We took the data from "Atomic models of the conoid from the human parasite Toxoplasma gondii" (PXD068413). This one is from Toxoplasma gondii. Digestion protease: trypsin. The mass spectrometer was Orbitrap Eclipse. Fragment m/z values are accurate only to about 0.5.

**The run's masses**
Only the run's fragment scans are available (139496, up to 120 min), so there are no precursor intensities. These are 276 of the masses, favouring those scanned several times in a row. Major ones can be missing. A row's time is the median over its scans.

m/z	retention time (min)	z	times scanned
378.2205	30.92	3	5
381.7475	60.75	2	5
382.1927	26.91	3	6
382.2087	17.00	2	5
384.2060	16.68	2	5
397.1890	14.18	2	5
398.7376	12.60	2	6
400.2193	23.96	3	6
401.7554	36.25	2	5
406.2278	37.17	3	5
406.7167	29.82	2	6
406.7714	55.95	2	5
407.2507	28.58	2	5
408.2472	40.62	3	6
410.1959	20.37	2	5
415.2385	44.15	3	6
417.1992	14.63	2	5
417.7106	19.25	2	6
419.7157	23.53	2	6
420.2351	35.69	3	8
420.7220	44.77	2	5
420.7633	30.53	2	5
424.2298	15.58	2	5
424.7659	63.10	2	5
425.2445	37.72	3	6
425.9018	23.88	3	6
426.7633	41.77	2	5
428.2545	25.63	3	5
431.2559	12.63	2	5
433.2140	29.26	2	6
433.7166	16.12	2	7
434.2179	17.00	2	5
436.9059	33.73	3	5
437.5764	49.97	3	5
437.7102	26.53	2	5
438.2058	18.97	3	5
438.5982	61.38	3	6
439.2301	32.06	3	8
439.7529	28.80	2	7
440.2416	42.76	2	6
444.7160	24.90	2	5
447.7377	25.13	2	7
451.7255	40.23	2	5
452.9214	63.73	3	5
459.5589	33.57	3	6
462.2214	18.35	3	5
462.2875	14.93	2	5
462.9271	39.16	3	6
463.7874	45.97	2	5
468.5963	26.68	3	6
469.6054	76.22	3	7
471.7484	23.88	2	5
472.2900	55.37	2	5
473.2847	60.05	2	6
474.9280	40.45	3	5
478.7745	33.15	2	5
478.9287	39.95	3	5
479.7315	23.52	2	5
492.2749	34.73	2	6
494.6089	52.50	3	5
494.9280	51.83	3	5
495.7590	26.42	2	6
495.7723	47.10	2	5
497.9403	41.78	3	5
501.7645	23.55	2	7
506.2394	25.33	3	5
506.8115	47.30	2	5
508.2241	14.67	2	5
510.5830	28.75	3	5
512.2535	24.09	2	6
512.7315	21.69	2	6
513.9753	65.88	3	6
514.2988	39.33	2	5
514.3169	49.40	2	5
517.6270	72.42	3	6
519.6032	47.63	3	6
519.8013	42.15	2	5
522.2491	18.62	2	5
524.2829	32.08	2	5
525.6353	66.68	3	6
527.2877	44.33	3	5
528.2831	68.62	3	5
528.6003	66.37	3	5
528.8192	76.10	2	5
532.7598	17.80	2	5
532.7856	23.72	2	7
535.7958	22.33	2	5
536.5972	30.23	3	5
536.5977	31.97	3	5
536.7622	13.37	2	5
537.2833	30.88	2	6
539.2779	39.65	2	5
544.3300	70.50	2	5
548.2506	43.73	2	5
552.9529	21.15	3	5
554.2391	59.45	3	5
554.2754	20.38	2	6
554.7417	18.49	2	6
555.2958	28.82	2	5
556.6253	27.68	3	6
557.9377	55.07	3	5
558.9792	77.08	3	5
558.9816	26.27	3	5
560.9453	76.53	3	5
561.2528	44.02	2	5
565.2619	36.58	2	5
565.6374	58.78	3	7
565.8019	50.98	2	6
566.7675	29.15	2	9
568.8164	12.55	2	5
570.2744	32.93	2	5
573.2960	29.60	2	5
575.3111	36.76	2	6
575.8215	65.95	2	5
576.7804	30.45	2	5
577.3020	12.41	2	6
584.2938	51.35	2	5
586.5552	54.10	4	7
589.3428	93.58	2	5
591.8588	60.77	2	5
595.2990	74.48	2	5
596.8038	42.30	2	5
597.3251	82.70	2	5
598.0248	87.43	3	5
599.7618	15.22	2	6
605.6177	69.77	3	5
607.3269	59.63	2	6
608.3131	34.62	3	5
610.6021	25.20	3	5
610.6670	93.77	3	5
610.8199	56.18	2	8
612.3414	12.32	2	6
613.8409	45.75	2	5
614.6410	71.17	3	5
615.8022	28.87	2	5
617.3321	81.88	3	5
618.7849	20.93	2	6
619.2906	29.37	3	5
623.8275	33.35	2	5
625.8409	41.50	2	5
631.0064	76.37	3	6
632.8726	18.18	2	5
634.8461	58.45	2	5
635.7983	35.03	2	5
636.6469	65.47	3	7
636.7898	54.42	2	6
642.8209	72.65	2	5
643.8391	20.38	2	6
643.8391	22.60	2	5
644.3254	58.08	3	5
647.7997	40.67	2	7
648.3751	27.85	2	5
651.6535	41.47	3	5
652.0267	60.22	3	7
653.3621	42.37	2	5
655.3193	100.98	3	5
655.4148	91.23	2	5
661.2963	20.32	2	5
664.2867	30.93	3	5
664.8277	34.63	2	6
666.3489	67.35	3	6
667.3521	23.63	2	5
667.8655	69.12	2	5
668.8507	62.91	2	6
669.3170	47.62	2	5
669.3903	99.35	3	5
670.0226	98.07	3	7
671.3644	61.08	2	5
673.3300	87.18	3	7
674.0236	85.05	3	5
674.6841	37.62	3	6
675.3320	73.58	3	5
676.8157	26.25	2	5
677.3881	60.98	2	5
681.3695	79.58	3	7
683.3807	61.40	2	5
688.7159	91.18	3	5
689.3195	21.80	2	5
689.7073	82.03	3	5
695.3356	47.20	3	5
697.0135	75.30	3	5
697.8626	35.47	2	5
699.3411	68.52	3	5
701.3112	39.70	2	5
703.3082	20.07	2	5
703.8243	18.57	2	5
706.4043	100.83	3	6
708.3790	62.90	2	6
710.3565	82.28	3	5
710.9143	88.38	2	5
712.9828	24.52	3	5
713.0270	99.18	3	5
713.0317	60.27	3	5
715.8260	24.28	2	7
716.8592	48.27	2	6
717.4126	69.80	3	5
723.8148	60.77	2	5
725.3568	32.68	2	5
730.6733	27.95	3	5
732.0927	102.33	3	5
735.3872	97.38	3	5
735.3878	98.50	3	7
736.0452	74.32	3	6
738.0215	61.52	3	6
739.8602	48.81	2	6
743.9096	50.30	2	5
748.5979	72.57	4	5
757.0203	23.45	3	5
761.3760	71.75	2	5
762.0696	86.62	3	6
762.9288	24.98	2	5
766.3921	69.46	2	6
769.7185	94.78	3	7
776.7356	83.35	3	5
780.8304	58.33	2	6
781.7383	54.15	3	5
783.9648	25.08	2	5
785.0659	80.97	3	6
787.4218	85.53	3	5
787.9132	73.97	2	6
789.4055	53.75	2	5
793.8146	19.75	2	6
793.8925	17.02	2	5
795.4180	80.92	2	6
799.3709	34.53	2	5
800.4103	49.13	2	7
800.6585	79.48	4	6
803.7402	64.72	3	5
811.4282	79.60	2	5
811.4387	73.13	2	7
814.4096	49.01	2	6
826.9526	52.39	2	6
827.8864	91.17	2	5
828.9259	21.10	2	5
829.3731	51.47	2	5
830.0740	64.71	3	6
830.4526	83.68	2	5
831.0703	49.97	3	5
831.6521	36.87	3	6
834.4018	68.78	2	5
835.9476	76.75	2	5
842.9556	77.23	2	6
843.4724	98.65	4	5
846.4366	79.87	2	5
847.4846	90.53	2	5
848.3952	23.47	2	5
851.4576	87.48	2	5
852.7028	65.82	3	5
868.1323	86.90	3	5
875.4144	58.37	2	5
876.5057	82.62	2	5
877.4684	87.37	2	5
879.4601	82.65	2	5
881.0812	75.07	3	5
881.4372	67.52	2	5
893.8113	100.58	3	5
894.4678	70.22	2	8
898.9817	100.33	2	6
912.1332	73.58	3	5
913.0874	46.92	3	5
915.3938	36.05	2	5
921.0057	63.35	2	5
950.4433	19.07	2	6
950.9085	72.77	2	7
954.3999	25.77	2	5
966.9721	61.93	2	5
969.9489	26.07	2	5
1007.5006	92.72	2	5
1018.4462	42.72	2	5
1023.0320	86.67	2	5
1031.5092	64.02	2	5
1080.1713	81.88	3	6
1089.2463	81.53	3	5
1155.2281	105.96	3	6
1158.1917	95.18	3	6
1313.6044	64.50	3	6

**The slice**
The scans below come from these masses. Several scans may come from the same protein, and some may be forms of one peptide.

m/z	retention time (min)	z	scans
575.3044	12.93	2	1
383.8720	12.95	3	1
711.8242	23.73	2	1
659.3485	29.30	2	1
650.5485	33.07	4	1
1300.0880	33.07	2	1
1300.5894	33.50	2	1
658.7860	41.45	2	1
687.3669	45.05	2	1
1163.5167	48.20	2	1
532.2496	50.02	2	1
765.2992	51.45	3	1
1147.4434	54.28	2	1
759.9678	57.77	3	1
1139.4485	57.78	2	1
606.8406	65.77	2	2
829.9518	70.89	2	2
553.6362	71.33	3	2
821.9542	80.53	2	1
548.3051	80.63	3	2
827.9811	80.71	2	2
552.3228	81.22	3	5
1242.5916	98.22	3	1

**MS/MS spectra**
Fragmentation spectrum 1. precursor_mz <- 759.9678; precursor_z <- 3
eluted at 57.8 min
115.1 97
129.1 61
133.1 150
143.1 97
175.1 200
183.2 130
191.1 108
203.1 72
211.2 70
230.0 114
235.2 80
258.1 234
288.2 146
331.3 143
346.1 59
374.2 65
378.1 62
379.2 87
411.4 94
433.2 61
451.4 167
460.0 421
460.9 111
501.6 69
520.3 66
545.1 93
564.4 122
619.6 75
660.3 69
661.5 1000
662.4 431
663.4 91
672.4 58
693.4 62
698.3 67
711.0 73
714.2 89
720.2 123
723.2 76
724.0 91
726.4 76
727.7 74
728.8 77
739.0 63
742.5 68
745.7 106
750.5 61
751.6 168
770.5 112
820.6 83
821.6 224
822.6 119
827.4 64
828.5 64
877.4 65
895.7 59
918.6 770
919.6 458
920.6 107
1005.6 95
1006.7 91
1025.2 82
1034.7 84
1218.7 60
What each peak is: 175.1 y1 +R, 288.2 y2 +L, 451.4 y3 +Y, 564.4 y4 +L, 661.5 y5 +P, 331.3 y5²⁺, 821.6 y6 +C(+57.02), 411.4 y6²⁺, 918.6 y7 +P, 460.0 y7²⁺, 1005.6 y8 +S, 379.2 b3 +SMC(+57.02), 1218.7 y10-NH3, 720.2 b14-H2O²⁺, 191.1 a2, 662.4 y5 M+1, 822.6 y6 M+1, 919.6 y7 M+1
Ranked matches:
1. SMC(+57.02)GC(+57.02)SGTSDDDSPC(+57.02)PLYLR: highly likely, 90%
Protein: Microneme protein MIC2 (MIC2, S8F9G8)

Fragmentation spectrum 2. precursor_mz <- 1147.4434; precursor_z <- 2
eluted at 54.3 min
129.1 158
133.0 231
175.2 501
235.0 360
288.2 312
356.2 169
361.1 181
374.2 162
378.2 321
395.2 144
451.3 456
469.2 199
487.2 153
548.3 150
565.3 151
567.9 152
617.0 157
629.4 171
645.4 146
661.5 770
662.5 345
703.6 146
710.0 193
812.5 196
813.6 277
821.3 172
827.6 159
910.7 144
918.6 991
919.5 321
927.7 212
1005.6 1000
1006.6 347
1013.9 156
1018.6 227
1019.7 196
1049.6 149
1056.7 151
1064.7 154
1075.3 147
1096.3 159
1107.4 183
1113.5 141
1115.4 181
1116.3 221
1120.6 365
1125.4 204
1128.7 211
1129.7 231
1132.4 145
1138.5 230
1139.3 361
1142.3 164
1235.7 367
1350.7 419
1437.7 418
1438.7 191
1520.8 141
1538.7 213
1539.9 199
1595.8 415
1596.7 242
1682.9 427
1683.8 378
Relative to scan 1, the neutral mass is about 15.99 Da heavier. Recurring here: scan 1's y1, y2, y3, y5, y7 and y8. Moved by the same mass: that scan's b3 to 395.2.
What each peak is: 175.2 y1 +R, 288.2 y2 +L, 451.3 y3 +Y, 661.5 y5 +PL, 918.6 y7 +PC(+57.02), 1005.6 y8 +S, 1120.6 y9 +D, 1235.7 y10 +D, 1350.7 y11 +D, 1437.7 y12 +S, 1538.7 y13 +T, 1595.8 y14 +G, 1682.9 y15 +S, 235.0 b2 +SM(+15.99), 395.2 b3 +C(+57.02), 1520.8 y13-H2O, 1138.5 prec-H2O²⁺, 1139.3 prec-NH3²⁺, 662.5 y5 M+1, 919.5 y7 M+1, 1006.6 y8 M+1, 1438.7 y12 M+1, 1539.9 y13 M+1, 1596.7 y14 M+1, 1683.8 y15 M+1
Ranked matches:
1. SM(+15.99)C(+57.02)GC(+57.02)SGTSDDDSPC(+57.02)PLYLR: almost certain, 99%
Protein: Microneme protein MIC2 (MIC2, S8F9G8)

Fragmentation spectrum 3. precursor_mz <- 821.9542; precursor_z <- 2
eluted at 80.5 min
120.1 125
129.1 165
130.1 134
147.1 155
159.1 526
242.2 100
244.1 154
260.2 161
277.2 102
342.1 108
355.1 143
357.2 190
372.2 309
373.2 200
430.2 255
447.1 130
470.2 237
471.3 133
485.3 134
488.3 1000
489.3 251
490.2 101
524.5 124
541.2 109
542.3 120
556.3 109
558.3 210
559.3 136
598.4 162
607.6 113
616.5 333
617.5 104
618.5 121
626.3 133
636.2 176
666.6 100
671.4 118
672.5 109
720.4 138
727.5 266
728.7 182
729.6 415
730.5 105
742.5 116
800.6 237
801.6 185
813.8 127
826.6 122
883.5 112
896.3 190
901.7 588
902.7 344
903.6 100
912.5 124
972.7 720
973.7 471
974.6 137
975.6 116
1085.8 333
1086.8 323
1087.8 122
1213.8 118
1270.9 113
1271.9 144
What each peak is: 147.1 y1 +K, 260.2 y2 +L, 488.3 y4 +PM, 616.5 y5 +K, 729.6 y6 +I, 800.6 y7 +A, 901.7 y8 +T, 972.7 y9 +A, 1085.8 y10 +L, 1213.8 y11 +Q, 607.6 y11²⁺, 1270.9 y12 +G, 636.2 y12²⁺, 373.2 b3 +ADW, 430.2 b4 +G, 558.3 b5 +Q, 671.4 b6 +L, 742.5 b7 +A, 129.1 y1-H2O, 242.2 y2-H2O, 598.4 y5-H2O, 355.1 b3-H2O, 541.2 b5-NH3, 489.3 y4 M+1, 617.5 y5 M+1, 730.5 y6 M+1, 902.7 y8 M+1, 973.7 y9 M+1
Ranked matches:
1. ADWGQLATAIKPMLK: almost certain, 99%
Protein: Microneme protein MIC2 (MIC2, S8F9G8)

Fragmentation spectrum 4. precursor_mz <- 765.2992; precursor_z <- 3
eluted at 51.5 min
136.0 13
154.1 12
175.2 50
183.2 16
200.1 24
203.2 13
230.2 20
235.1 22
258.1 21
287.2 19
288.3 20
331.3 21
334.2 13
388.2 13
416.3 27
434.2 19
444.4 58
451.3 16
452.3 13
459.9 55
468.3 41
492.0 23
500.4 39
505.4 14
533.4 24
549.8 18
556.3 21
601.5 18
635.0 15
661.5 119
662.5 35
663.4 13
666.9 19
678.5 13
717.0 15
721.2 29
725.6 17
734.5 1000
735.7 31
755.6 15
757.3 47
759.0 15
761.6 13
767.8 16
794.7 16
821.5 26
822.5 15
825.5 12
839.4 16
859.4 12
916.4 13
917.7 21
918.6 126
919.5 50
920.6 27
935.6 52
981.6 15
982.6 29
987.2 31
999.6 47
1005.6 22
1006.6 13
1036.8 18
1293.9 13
The same neutral mass as scan 2, in a different charge state, but 3 min earlier. Shared peaks include scan 2's b2, y1, y5, y7 and y8.
What each peak is: 175.2 y1 +R, 661.5 y5, 331.3 y5²⁺, 821.5 y6 +C(+57.02), 918.6 y7 +P, 459.9 y7²⁺, 1005.6 y8 +S, 235.1 b2 +SM(+15.99), 662.5 y5 M+1, 822.5 y6 M+1, 919.5 y7 M+1, 1006.6 y8 M+1
Ranked matches:
1. SM(+15.99)C(+57.02)GC(+57.02)SGTSDDDSPC(+57.02)PLYLR: highly likely, 90%
Protein: Microneme protein MIC2 (MIC2, S8F9G8)

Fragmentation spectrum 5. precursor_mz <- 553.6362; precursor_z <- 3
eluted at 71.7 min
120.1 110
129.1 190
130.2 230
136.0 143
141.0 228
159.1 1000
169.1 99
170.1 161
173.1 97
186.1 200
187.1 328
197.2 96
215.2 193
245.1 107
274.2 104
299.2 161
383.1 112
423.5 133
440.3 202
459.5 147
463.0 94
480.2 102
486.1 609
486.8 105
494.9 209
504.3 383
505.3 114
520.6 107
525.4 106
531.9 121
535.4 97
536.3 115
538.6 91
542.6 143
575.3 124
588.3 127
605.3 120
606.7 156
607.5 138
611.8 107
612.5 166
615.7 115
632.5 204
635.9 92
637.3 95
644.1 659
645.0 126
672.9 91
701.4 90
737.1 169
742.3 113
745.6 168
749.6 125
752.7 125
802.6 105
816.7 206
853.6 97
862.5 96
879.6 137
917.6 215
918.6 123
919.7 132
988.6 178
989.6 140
Against scan 3, this peptide measures about 15.99 Da heavier. Shifted by that mass: that scan's y4 to 504.3, y5 to 632.5, y6 to 745.6, y8 to 917.6, y9 to 988.6.
What each peak is: 504.3 y4, 632.5 y5 +K, 745.6 y6 +I, 917.6 y8 +TA, 459.5 y8²⁺, 988.6 y9 +A, 494.9 y9²⁺, 615.7 y11²⁺ +QL, 644.1 y12²⁺ +G, 737.1 y13²⁺ +W, 187.1 b2 +AD, 129.1 y1-H2O, 130.2 y1-NH3, 169.1 b2-H2O, 159.1 W immonium, 505.3 y4 M+1, 918.6 y8 M+1, 989.6 y9 M+1
Ranked matches:
1. ADWGQLATAIKPM(+15.99)LK: almost certain, 99%
Protein: Microneme protein MIC2 (MIC2, S8F9G8)

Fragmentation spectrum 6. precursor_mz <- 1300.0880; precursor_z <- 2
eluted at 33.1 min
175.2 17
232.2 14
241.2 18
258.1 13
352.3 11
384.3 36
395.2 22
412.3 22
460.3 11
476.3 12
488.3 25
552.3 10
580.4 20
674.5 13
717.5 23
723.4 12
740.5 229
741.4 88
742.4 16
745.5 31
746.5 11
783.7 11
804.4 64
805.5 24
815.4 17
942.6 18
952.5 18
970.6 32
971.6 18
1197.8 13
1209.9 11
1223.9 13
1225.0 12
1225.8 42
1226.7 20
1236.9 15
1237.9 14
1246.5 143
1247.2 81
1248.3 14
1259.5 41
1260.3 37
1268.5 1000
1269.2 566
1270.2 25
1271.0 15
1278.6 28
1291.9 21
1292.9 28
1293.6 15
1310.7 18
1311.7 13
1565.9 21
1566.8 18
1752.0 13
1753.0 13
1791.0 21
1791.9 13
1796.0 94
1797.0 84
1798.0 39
What each peak is: 175.2 y1 +R, 476.3 y4 +PM(+15.99)G, 804.4 y7 +C(+57.02)PA, 488.3 b4, 674.5 b6 +VS, 745.5 b7 +A, 970.6 b9 +PQ, 1225.8 b12 +PGT, 1796.0 b17, 1259.5 y11-H2O, 241.2 b2-NH3, 952.5 b9-H2O, 1565.9 b15-H2O, 717.5 a7, 1291.9 prec-NH3²⁺, 746.5 b7 M+1, 805.5 y7 M+1, 971.6 b9 M+1, 1226.7 b12 M+1, 1797.0 b17 M+1
Ranked matches:
1. TRTEVSAPQPGTPTC(+57.02)PDC(+57.02)PAPM(+15.99)GR: highly likely, 90%
Protein: Microneme protein MIC2 (MIC2, S8F9G8)

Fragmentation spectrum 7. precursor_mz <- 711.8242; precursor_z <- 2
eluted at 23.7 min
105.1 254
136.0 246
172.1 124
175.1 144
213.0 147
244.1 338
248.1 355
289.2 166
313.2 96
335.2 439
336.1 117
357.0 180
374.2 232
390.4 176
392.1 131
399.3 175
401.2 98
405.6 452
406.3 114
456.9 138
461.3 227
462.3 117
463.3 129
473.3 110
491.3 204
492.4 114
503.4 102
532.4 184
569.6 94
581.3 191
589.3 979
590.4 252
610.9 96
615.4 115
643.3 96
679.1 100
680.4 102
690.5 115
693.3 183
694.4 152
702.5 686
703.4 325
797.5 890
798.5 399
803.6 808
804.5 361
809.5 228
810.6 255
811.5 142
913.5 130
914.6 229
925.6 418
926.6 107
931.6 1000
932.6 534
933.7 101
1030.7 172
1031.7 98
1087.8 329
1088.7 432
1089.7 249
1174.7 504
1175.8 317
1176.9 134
What each peak is: 175.1 y1 +R, 643.3 y6, 797.5 y8 +PG, 399.3 y8²⁺, 925.6 y10 +GA, 463.3 y10²⁺, 1088.7 y11 +Y, 172.1 b2 +NG, 335.2 b3 +Y, 702.5 prec-H2O²⁺, 136.0 Y immonium, 798.5 y8 M+1, 926.6 y10 M+1, 1089.7 y11 M+1
Ranked matches:
1. NGYYGAPGGPEQGR: highly likely, 90%
Protein: FFD and TFG box motifs protein (TGME49_269650, A0A125YUH6)

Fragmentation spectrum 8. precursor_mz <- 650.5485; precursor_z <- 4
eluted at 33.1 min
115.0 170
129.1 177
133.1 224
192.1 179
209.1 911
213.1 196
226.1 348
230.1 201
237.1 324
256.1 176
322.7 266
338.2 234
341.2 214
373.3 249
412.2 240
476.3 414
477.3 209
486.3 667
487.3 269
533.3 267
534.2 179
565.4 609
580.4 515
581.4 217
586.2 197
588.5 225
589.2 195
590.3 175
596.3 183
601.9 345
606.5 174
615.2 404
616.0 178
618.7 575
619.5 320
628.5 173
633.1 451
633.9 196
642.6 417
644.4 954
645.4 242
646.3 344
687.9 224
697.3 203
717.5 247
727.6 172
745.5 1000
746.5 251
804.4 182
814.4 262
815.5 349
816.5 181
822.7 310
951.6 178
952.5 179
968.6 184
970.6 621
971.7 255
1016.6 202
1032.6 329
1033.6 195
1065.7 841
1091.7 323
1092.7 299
The same neutral mass as scan 6, at another charge and at about the same time. Shared peaks include scan 6's b7, b9, y4 and y7.
What each peak is: 476.3 y4, 644.4 y6 +PA, 322.7 y6²⁺, 804.4 y7 +C(+57.02), 1016.6 y9 +PD, 687.9 y12²⁺ +PTC(+57.02), 815.5 y15²⁺ +PGT, 745.5 b7, 373.3 b7²⁺, 970.6 b9 +PQ, 341.2 b3-H2O, 952.5 b9-H2O, 717.5 a7, 646.3 prec-H2O⁴⁺, 645.4 y6 M+1, 746.5 b7 M+1, 971.7 b9 M+1
Ranked matches:
1. TRTEVSAPQPGTPTC(+57.02)PDC(+57.02)PAPM(+15.99)GR: highly likely, 90%
Protein: Microneme protein MIC2 (MIC2, S8F9G8)

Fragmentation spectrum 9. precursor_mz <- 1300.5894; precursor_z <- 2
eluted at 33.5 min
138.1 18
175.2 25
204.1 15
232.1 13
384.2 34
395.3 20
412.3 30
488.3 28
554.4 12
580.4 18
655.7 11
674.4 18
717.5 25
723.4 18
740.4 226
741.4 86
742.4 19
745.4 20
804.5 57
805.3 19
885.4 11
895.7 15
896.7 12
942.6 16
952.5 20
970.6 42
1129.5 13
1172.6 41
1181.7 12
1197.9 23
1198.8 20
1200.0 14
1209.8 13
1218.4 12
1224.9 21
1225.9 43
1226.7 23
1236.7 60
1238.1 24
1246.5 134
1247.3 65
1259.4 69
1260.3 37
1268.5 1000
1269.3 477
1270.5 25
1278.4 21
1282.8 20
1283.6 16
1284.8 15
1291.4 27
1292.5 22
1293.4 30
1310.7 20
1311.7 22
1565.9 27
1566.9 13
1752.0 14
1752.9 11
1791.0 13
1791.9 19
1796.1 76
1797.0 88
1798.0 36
What each peak is: 175.2 y1 +R, 804.5 y7, 488.3 b4, 745.4 b7 +VSA, 970.6 b9 +PQ, 1225.9 b12 +PGT, 1796.1 b17, 1259.4 y11-H2O, 952.5 b9-H2O, 1565.9 b15-H2O, 717.5 a7, 1291.4 prec-H2O²⁺, 805.3 y7 M+1, 1226.7 b12 M+1, 1260.3 y11-H2O M+1, 1797.0 b17 M+1
Ranked matches:
1. TRTEVSAPQPGTPTC(+57.02)PDC(+57.02)PAPM(+15.99)GR selected as M+1: highly likely, 90%
Protein: Microneme protein MIC2 (MIC2, S8F9G8)

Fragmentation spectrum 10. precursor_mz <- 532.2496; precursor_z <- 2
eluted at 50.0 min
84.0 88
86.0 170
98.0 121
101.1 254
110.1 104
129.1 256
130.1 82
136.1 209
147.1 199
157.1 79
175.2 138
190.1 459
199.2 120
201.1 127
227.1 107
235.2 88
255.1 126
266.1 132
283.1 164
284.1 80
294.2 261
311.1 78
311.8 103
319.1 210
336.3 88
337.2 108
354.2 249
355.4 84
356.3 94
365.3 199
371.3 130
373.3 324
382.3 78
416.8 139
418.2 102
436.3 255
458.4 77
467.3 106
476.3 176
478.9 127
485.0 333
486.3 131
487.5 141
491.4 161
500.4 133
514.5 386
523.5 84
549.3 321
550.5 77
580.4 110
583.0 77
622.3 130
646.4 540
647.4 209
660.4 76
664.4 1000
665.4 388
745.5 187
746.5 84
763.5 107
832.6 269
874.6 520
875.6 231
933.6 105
What each peak is: 175.2 y1 +R, 373.3 y3 +PT, 486.3 y4 +L, 646.4 y5 +C(+57.02), 745.5 y6 +V, 874.6 y7 +E, 190.1 b1 +(+42.01)-M(+15.99), 319.1 b2 +E, 418.2 b3 +V, 157.1 y1-H2O, 356.3 y3-NH3, 523.5 prec-H2O²⁺, 86.0 L/I immonium, 647.4 y5 M+1, 746.5 y6 M+1, 875.6 y7 M+1
Ranked matches:
1. (+42.01)-M(+15.99)EVC(+57.02)LPTR: almost certain, 99%
Protein: Transmembrane protein (TGME49_259940, S8F1A4)

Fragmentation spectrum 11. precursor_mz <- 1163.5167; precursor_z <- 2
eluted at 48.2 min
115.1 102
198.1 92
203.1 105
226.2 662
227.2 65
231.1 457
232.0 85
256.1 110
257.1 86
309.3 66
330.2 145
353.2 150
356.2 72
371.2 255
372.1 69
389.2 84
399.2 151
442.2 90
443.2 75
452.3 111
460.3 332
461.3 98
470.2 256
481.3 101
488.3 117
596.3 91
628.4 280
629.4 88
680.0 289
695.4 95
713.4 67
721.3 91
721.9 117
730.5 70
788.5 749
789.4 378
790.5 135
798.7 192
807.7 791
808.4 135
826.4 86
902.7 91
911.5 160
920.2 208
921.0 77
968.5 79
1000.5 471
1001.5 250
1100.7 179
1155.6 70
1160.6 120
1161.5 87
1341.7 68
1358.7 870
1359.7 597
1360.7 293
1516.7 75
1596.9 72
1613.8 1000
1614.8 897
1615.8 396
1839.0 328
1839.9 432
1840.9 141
What each peak is: 460.3 y4, 628.4 y6 +PA, 788.5 y7 +C(+57.02), 1000.5 y9 +PD, 1160.6 y10 +C(+57.02), 1358.7 y12 +PT, 680.0 y12²⁺, 730.5 y13²⁺ +T, 1516.7 y14 +G, 1613.8 y15 +P, 807.7 y15²⁺, 1839.0 y17 +PQ, 920.2 y17²⁺, 231.1 b2 +TE, 330.2 b3 +V, 488.3 b5 +SA, 713.4 b7 +PQ, 968.5 b10 +PGT, 442.2 y4-H2O, 1341.7 y12-NH3, 1596.9 y15-NH3, 798.7 y15-H2O²⁺, 399.2 b4-H2O, 470.2 b5-H2O, 695.4 b7-H2O, 203.1 a2, 389.2 a4, 461.3 y4 M+1, 629.4 y6 M+1, 789.4 y7 M+1, 1001.5 y9 M+1, 1161.5 y10 M+1, 1359.7 y12 M+1, 1614.8 y15 M+1, 1839.9 y17 M+1
Ranked matches:
1. TEVSAPQPGTPTC(+57.02)PDC(+57.02)PAPMGR: almost certain, 99%
Protein: Microneme protein MIC2 (MIC2, S8F9G8)

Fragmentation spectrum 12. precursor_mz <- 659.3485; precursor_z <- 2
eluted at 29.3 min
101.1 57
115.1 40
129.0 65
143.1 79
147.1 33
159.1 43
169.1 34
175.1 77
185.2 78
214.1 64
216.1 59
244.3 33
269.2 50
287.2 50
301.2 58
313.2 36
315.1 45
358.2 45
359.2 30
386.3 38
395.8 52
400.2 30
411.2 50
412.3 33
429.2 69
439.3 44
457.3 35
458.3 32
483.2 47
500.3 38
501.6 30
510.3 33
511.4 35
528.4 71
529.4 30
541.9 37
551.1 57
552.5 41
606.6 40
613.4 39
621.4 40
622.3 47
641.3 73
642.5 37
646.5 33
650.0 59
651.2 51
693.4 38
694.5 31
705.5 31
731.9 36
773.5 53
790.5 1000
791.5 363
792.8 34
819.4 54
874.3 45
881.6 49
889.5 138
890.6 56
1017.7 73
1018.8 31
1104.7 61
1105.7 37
What each peak is: 175.1 y1 +R, 622.3 y6, 693.4 y7 +A, 790.5 y8 +P, 395.8 y8²⁺, 889.5 y9 +V, 1017.7 y10 +Q, 1104.7 y11 +S, 143.1 b2 +AA, 214.1 b3 +A, 301.2 b4 +S, 429.2 b5 +Q, 528.4 b6 +V, 313.2 y3-H2O, 773.5 y8-NH3, 411.2 b5-H2O, 510.3 b6-H2O, 115.1 a2, 500.3 a6, 529.4 b6 M+1, 791.5 y8 M+1, 890.6 y9 M+1, 1018.8 y10 M+1, 1105.7 y11 M+1
Ranked matches:
1. AAASQVPAAGYGVR: almost certain, 99%
Protein: peptidylprolyl isomerase (TGME49_243410, S8FA21)

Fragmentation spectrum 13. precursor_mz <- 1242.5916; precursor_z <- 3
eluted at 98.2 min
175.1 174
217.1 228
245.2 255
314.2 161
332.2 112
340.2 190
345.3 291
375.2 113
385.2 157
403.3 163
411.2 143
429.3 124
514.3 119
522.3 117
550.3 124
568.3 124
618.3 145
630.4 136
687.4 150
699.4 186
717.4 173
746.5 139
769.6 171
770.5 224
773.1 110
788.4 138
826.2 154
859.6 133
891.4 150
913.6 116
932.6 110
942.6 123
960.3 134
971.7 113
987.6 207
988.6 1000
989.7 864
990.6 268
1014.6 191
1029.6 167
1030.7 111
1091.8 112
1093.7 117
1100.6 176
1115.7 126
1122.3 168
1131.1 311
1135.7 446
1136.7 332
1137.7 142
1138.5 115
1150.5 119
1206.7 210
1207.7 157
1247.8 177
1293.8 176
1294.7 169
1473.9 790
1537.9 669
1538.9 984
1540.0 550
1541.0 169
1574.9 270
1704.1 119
What each peak is: 175.1 y1 +R, 345.3 y3 +AV, 891.4 y9, 988.6 y10 +P, 1135.7 y11 +F, 568.3 y11²⁺, 1206.7 y12 +A, 1293.8 y13 +S, 1537.9 y15 +PF, 769.6 y15²⁺, 826.2 y16²⁺ +L, 375.2 b4, 942.6 b10, 1100.6 b12 +AS, 514.3 y5-NH3, 1029.6 b23-H2O²⁺, 630.4 y6 or b7, 699.4 y7-H2O or b8-H2O, 717.4 b8 or y7, 1136.7 y11 M+1, 1207.7 y12 M+1, 1294.7 y13 M+1
Ranked matches:
1. EASSPGTSPQASSSGASASPSPFLPFSAFPSSSVADAVR: highly likely, 90%
Protein: peptidylprolyl isomerase (TGME49_243410, S8FA21)

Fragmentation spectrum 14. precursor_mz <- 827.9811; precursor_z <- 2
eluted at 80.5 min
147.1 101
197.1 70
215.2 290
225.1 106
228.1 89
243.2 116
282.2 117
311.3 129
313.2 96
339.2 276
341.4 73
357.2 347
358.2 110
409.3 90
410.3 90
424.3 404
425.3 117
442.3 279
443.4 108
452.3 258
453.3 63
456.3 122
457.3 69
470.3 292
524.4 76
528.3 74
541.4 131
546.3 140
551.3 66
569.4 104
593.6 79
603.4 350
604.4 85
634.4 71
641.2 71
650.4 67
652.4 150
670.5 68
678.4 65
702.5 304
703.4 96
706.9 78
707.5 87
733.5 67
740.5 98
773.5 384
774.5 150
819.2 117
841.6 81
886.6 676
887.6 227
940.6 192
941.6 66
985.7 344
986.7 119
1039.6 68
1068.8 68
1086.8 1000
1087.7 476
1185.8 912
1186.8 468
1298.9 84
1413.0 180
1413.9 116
What each peak is: 147.1 y1 +K, 409.3 y3 +YV, 546.3 y4 +H, 603.4 y5 +G, 702.5 y6 +V, 773.5 y7 +A, 886.6 y8 +L, 985.7 y9 +V, 1086.8 y10 +T, 1185.8 y11 +V, 593.6 y11²⁺, 1298.9 y12 +I, 678.4 y13²⁺ +G, 1413.0 y14 +G, 706.9 y14²⁺, 243.2 b2 +EL, 357.2 b4 +GG, 470.3 b5 +I, 569.4 b6 +V, 670.5 b7 +T, 528.3 y4-H2O, 1068.8 y10-H2O, 225.1 b2-H2O, 282.2 b3-H2O, 339.2 b4-H2O, 452.3 b5-H2O, 551.3 b6-H2O, 652.4 b7-H2O, 215.2 a2, 442.3 a5, 541.4 a6, 819.2 prec-H2O²⁺, 358.2 b4 M+1, 604.4 y5 M+1, 703.4 y6 M+1, 774.5 y7 M+1, 887.6 y8 M+1, 986.7 y9 M+1, 1087.7 y10 M+1, 1186.8 y11 M+1, 1413.9 y14 M+1
Ranked matches:
1. ELGGIVTVLAVGHYVK: almost certain, 99%
Protein: Microneme protein MIC2 (MIC2, S8F9G8)

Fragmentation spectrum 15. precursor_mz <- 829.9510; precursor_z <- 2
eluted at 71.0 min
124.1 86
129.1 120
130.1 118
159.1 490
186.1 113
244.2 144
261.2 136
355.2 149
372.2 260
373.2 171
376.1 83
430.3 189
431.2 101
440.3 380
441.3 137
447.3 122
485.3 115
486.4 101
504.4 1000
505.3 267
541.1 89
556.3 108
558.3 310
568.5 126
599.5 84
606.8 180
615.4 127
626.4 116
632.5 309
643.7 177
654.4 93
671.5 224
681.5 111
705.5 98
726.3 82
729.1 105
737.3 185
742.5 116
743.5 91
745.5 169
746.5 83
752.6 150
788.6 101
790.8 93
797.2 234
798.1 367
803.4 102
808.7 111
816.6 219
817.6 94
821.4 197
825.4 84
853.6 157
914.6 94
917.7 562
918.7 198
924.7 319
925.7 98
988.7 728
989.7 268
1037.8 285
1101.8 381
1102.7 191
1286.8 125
The same neutral mass as scan 5, in a different charge state. The peaks in common include that scan's y4, y5, y6, y8, y9 and y13²⁺.
What each peak is: 504.4 y4, 632.5 y5 +K, 745.5 y6 +I, 816.6 y7 +A, 917.7 y8 +T, 988.7 y9 +A, 1101.8 y10 +L, 1286.8 y12 +GQ, 737.3 y13²⁺ +W, 373.2 b3 +ADW, 430.3 b4 +G, 558.3 b5 +Q, 671.5 b6 +L, 742.5 b7 +A, 914.6 b9 +TA, 129.1 y1-H2O, 355.2 b3-H2O, 654.4 b6-NH3, 825.4 b8-H2O, 615.4 y5-NH3 or y11²⁺, 505.3 y4 M+1, 746.5 y6 M+1, 817.6 y7 M+1, 918.7 y8 M+1, 989.7 y9 M+1, 1102.7 y10 M+1
Ranked matches:
1. ADWGQLATAIKPM(+15.99)LK: almost certain, 99%
Protein: Microneme protein MIC2 (MIC2, S8F9G8)

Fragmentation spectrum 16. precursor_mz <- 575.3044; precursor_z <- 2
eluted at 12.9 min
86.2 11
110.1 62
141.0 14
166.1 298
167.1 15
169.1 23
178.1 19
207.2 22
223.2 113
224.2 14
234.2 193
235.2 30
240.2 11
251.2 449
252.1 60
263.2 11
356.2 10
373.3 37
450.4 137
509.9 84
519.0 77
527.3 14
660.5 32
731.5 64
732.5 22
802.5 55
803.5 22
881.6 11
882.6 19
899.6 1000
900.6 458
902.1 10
What each peak is: 373.3 y3 +PTR, 660.5 y6 +GTE, 731.5 y7 +A, 802.5 y8 +A, 899.6 y9 +P, 450.4 y9²⁺, 519.0 y10²⁺ +H, 251.2 b2 +IH, 881.6 y9-H2O, 509.9 y10-H2O²⁺, 234.2 b2-NH3, 223.2 a2, 110.1 H immonium, 732.5 y7 M+1, 803.5 y8 M+1, 900.6 y9 M+1
Ranked matches:
1. IHPAAGTEPTR: almost certain, 99%
Protein: Transmembrane protein (TGME49_259940, S8F1A4)

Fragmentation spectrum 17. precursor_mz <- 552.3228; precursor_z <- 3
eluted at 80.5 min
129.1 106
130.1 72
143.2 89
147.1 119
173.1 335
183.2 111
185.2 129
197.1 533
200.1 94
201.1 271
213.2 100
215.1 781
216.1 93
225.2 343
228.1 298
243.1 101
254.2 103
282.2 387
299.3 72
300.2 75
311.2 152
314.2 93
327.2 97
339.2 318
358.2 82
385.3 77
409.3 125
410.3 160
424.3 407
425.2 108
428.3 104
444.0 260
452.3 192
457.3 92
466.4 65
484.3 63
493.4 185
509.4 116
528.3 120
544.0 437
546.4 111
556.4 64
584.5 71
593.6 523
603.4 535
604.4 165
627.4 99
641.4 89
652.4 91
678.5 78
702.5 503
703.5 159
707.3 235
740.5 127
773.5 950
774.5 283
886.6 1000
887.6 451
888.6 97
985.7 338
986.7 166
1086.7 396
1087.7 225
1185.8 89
The same neutral mass as scan 14, in a different charge state and at about the same time. The peaks in common include scan 14's y7, y8, y9, y10, y11, y11²⁺, y13²⁺ and y14²⁺.
What each peak is: 147.1 y1 +K, 409.3 y3 +YV, 546.4 y4 +H, 603.4 y5 +G, 702.5 y6 +V, 773.5 y7 +A, 886.6 y8 +L, 444.0 y8²⁺, 985.7 y9 +V, 493.4 y9²⁺, 1086.7 y10 +T, 544.0 y10²⁺, 1185.8 y11 +V, 593.6 y11²⁺, 678.5 y13²⁺ +GI, 707.3 y14²⁺ +G, 243.1 b2 +EL, 300.2 b3 +G, 385.3 b8²⁺, 528.3 y4-H2O, 584.5 y11-H2O²⁺, 225.2 b2-H2O, 282.2 b3-H2O, 339.2 b4-H2O, 452.3 b5-H2O, 652.4 b7-H2O, 215.1 a2, 604.4 y5 M+1, 703.5 y6 M+1, 774.5 y7 M+1, 887.6 y8 M+1, 986.7 y9 M+1, 1087.7 y10 M+1
Ranked matches:
1. ELGGIVTVLAVGHYVK: almost certain, 99%
Protein: Microneme protein MIC2 (MIC2, S8F9G8)

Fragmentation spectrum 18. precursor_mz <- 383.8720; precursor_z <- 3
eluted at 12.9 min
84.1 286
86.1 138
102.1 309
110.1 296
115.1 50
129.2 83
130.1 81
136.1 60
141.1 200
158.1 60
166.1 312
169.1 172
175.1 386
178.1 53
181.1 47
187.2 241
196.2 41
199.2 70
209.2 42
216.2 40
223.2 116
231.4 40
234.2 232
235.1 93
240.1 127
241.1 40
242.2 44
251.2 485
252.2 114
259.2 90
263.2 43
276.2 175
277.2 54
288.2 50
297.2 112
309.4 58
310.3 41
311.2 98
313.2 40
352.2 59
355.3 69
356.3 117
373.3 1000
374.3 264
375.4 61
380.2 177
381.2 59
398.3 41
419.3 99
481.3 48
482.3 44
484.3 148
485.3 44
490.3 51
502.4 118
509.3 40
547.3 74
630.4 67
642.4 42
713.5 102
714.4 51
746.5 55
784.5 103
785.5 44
What each peak is: 175.1 y1 +R, 276.2 y2 +T, 373.3 y3 +P, 187.2 y3²⁺, 502.4 y4 +E, 251.2 b2 +IH, 419.3 b4 +PA, 490.3 b5 +A, 547.3 b6 +G, 158.1 y1-NH3, 259.2 y2-NH3, 356.3 y3-NH3, 484.3 y4-H2O, 784.5 y8-H2O, 380.2 b8-H2O²⁺, 223.2 a2, 86.1 L/I immonium, 110.1 H immonium, 374.3 y3 M+1, 785.5 y8-H2O M+1
Ranked matches:
1. IHPAAGTEPTR: almost certain, 99%
Protein: Transmembrane protein (TGME49_259940, S8F1A4)

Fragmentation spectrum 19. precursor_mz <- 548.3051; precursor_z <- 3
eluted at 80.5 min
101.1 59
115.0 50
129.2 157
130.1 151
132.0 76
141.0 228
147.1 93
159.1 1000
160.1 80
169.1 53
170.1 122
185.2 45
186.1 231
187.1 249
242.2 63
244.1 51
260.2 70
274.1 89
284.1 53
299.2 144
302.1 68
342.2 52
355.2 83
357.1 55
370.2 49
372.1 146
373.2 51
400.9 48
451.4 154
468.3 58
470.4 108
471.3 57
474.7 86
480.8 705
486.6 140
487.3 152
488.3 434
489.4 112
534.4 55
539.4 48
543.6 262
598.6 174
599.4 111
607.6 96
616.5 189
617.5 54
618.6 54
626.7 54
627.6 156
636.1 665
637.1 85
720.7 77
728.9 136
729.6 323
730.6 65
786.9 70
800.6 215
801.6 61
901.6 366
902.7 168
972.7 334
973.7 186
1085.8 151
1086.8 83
Same neutral mass as scan 3, at another charge and at about the same time. The peaks in common include scan 3's y5, y6, y7, y8, y9, y10, y11²⁺ and y12²⁺.
What each peak is: 147.1 y1 +K, 260.2 y2 +L, 488.3 y4 +PM, 616.5 y5 +K, 729.6 y6 +I, 800.6 y7 +A, 400.9 y7²⁺, 901.6 y8 +T, 451.4 y8²⁺, 972.7 y9 +A, 1085.8 y10 +L, 543.6 y10²⁺, 607.6 y11²⁺ +Q, 636.1 y12²⁺ +G, 728.9 y13²⁺ +W, 187.1 b2 +AD, 372.1 b7²⁺, 129.2 y1-H2O, 242.2 y2-H2O, 470.4 y4-H2O, 534.4 y10-H2O²⁺, 598.6 y11-H2O²⁺, 169.1 b2-H2O, 355.2 b3-H2O, 486.6 y13³⁺ or y9²⁺, 159.1 W immonium, 489.4 y4 M+1, 617.5 y5 M+1, 730.6 y6 M+1, 801.6 y7 M+1, 902.7 y8 M+1, 973.7 y9 M+1, 1086.8 y10 M+1
Ranked matches:
1. ADWGQLATAIKPMLK: almost certain, 99%
Protein: Microneme protein MIC2 (MIC2, S8F9G8)

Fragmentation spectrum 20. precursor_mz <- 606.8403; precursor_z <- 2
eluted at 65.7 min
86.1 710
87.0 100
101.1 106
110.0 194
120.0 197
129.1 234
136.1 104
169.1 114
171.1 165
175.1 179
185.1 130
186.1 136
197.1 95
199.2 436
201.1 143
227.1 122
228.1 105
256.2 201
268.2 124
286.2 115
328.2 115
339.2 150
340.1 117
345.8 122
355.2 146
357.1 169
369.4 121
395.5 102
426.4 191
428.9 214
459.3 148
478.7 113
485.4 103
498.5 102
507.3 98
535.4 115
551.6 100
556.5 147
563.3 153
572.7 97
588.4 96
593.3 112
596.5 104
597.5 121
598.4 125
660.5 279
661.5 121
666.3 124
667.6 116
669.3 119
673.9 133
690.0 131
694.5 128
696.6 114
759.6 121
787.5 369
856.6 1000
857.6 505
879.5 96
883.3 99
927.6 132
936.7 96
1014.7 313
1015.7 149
What each peak is: 175.1 y1 +R, 660.5 y5, 759.6 y6 +V, 856.6 y7 +P, 428.9 y7²⁺, 927.6 y8 +A, 1014.7 y9 +S, 199.2 b2 +TP, 286.2 b3 +S, 357.1 b4 +A, 268.2 b3-H2O, 339.2 b4-H2O, 535.4 b6-H2O, 171.1 a2, 86.1 L/I immonium, 661.5 y5 M+1, 857.6 y7 M+1, 1015.7 y9 M+1
Ranked matches:
1. TPSAPVSVWLR: almost certain, 99%
Protein: Transmembrane protein (TGME49_259940, S8F1A4)

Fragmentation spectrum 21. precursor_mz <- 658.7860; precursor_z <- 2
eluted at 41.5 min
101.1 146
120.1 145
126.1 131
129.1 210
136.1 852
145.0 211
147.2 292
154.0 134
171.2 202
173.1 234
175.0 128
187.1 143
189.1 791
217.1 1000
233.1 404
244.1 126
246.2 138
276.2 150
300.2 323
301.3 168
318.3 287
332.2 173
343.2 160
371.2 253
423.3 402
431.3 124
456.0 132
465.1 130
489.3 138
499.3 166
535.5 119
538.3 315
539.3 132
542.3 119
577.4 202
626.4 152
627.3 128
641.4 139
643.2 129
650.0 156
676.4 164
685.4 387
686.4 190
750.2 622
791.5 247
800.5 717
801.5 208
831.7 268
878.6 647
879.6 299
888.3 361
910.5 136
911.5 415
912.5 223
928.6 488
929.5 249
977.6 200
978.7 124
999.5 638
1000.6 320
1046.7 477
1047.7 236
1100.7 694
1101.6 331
What each peak is: 147.2 y1 +K, 276.2 y2 +E, 423.3 y3 +F, 538.3 y4 +D, 685.4 y5 +F, 343.2 y5²⁺, 800.5 y6 +D, 928.6 y7 +Q, 465.1 y7²⁺, 999.5 y8 +A, 1100.7 y9 +T, 217.1 b2 +SE, 318.3 b3 +T, 910.5 y7-H2O, 300.2 b3-H2O, 371.2 b4-H2O, 499.3 b5-H2O, 189.1 a2, 489.3 a5, 650.0 prec-H2O²⁺, 120.1 F immonium, 539.3 y4 M+1, 686.4 y5 M+1, 801.5 y6 M+1, 929.5 y7 M+1, 1000.6 y8 M+1, 1101.6 y9 M+1
Ranked matches:
1. SETAQDFDFEK: almost certain, 99%
Protein: FFD and TFG box motifs protein (TGME49_269650, A0A125YUH6)

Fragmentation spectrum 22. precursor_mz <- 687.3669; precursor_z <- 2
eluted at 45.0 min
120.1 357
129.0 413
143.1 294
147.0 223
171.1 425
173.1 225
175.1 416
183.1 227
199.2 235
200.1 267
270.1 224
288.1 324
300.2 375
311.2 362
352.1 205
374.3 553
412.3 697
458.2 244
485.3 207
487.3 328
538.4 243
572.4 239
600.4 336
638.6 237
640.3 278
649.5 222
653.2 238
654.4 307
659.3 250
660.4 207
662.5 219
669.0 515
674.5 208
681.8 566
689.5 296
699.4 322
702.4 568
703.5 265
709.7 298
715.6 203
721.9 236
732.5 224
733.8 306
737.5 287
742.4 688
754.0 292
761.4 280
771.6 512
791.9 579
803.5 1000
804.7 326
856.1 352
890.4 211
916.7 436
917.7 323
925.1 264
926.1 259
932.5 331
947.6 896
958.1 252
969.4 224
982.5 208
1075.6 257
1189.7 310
What each peak is: 147.0 y1 +K, 374.3 y4 +GIG, 702.4 y8, 803.5 y9 +T, 916.7 y10 +I, 171.1 b2 +VA, 300.2 b3 +E, 458.2 b5 +SA, 654.4 b7-H2O, 982.5 b11-H2O, 143.1 a2, 485.3 y5-H2O or y11-H2O²⁺, 703.5 y8 M+1, 804.7 y9 M+1, 917.7 y10 M+1
Ranked matches:
1. VAESAITGAAEGIGK: almost certain, 99%
Protein: peptidylprolyl isomerase (TGME49_243410, S8FA21)

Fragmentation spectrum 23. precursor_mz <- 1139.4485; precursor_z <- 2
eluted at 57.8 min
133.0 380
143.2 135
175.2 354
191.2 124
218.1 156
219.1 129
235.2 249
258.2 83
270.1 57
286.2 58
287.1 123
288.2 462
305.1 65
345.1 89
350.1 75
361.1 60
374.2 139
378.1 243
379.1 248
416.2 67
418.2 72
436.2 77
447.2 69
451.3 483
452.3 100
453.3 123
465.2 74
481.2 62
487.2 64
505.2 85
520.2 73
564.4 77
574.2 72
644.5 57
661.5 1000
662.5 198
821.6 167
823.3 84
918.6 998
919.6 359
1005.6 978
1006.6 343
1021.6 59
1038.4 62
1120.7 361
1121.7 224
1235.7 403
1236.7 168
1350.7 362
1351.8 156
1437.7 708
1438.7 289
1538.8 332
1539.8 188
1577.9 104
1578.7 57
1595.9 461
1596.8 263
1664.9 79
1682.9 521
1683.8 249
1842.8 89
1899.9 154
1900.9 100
The same neutral mass as scan 1, in a different charge state and at about the same time. Shared peaks include scan 1's y1, y2, y3, y4, y5, y6, y7 and y8.
What each peak is: 175.2 y1 +R, 288.2 y2 +L, 451.3 y3 +Y, 564.4 y4 +L, 661.5 y5 +P, 821.6 y6 +C(+57.02), 918.6 y7 +P, 1005.6 y8 +S, 1120.7 y9 +D, 1235.7 y10 +D, 1350.7 y11 +D, 1437.7 y12 +S, 1538.8 y13 +T, 1595.9 y14 +G, 1682.9 y15 +S, 1842.8 y16 +C(+57.02), 1899.9 y17 +G, 379.1 b3 +SMC(+57.02), 436.2 b4 +G, 270.1 y2-H2O, 644.5 y5-NH3, 1577.9 y14-H2O, 1664.9 y15-H2O, 1021.6 y18-H2O²⁺, 361.1 b3-H2O, 418.2 b4-H2O, 823.3 b8-H2O, 191.2 a2, 452.3 y3 M+1, 662.5 y5 M+1, 919.6 y7 M+1, 1006.6 y8 M+1, 1121.7 y9 M+1, 1236.7 y10 M+1, 1351.8 y11 M+1, 1438.7 y12 M+1, 1539.8 y13 M+1, 1596.8 y14 M+1, 1683.8 y15 M+1, 1900.9 y17 M+1
Ranked matches:
1. SMC(+57.02)GC(+57.02)SGTSDDDSPC(+57.02)PLYLR: almost certain, 99%
Protein: Microneme protein MIC2 (MIC2, S8F9G8)

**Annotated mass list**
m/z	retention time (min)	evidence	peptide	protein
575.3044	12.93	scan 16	IHPAAGTEPTR	Transmembrane protein (S8F1A4)
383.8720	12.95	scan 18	IHPAAGTEPTR	Transmembrane protein (S8F1A4)
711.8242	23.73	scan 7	NGYYGAPGGPEQGR	FFD and TFG box motifs protein (A0A125YUH6)
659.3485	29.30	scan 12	AAASQVPAAGYGVR	peptidylprolyl isomerase (S8FA21)
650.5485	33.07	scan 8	TRTEVSAPQPGTPTC(+57.02)PDC(+57.02)PAPM(+15.99)GR	MIC2
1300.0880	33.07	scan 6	TRTEVSAPQPGTPTC(+57.02)PDC(+57.02)PAPM(+15.99)GR	MIC2
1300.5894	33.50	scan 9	TRTEVSAPQPGTPTC(+57.02)PDC(+57.02)PAPM(+15.99)GR selected as M+1	MIC2
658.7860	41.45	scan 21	SETAQDFDFEK	FFD and TFG box motifs protein (A0A125YUH6)
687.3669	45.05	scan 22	VAESAITGAAEGIGK	peptidylprolyl isomerase (S8FA21)
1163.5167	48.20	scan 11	TEVSAPQPGTPTC(+57.02)PDC(+57.02)PAPMGR	MIC2
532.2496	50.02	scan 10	(+42.01)-M(+15.99)EVC(+57.02)LPTR	Transmembrane protein (S8F1A4)
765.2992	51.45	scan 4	SM(+15.99)C(+57.02)GC(+57.02)SGTSDDDSPC(+57.02)PLYLR	MIC2
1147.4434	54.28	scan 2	SM(+15.99)C(+57.02)GC(+57.02)SGTSDDDSPC(+57.02)PLYLR	MIC2
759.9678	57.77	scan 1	SMC(+57.02)GC(+57.02)SGTSDDDSPC(+57.02)PLYLR	MIC2
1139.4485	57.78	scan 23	SMC(+57.02)GC(+57.02)SGTSDDDSPC(+57.02)PLYLR	MIC2
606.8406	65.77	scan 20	TPSAPVSVWLR	Transmembrane protein (S8F1A4)
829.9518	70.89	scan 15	ADWGQLATAIKPM(+15.99)LK	MIC2
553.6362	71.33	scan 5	ADWGQLATAIKPM(+15.99)LK	MIC2
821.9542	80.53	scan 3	ADWGQLATAIKPMLK	MIC2
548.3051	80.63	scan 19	ADWGQLATAIKPMLK	MIC2
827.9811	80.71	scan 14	ELGGIVTVLAVGHYVK	MIC2
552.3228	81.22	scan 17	ELGGIVTVLAVGHYVK	MIC2
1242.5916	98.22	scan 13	EASSPGTSPQASSSGASASPSPFLPFSAFPSSSVADAVR	peptidylprolyl isomerase (S8FA21)

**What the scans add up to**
- Scans 1, 2, 3, 4, 5, 6, 8, 9, 11, 14, 15, 17, 19 and 23: 5 peptides of Microneme protein MIC2 (MIC2, S8F9G8). These scans cover residues 206-221, 227-261 and 294-317 of its 769 residues.
- Scans 7 and 21: 2 peptides of FFD and TFG box motifs protein (TGME49_269650, A0A125YUH6). These scans cover residues 328-341 and 363-373 of its 492 residues.
- Scans 10, 16, 18 and 20: 3 peptides of Transmembrane protein (TGME49_259940, S8F1A4). These scans cover residues 1-8, 15-25 and 429-439 of its 623 residues.
- Scans 12, 13 and 22: 3 peptides of peptidylprolyl isomerase (TGME49_243410, S8FA21). These scans cover residues 314-352, 464-477 and 519-533 of its 551 residues.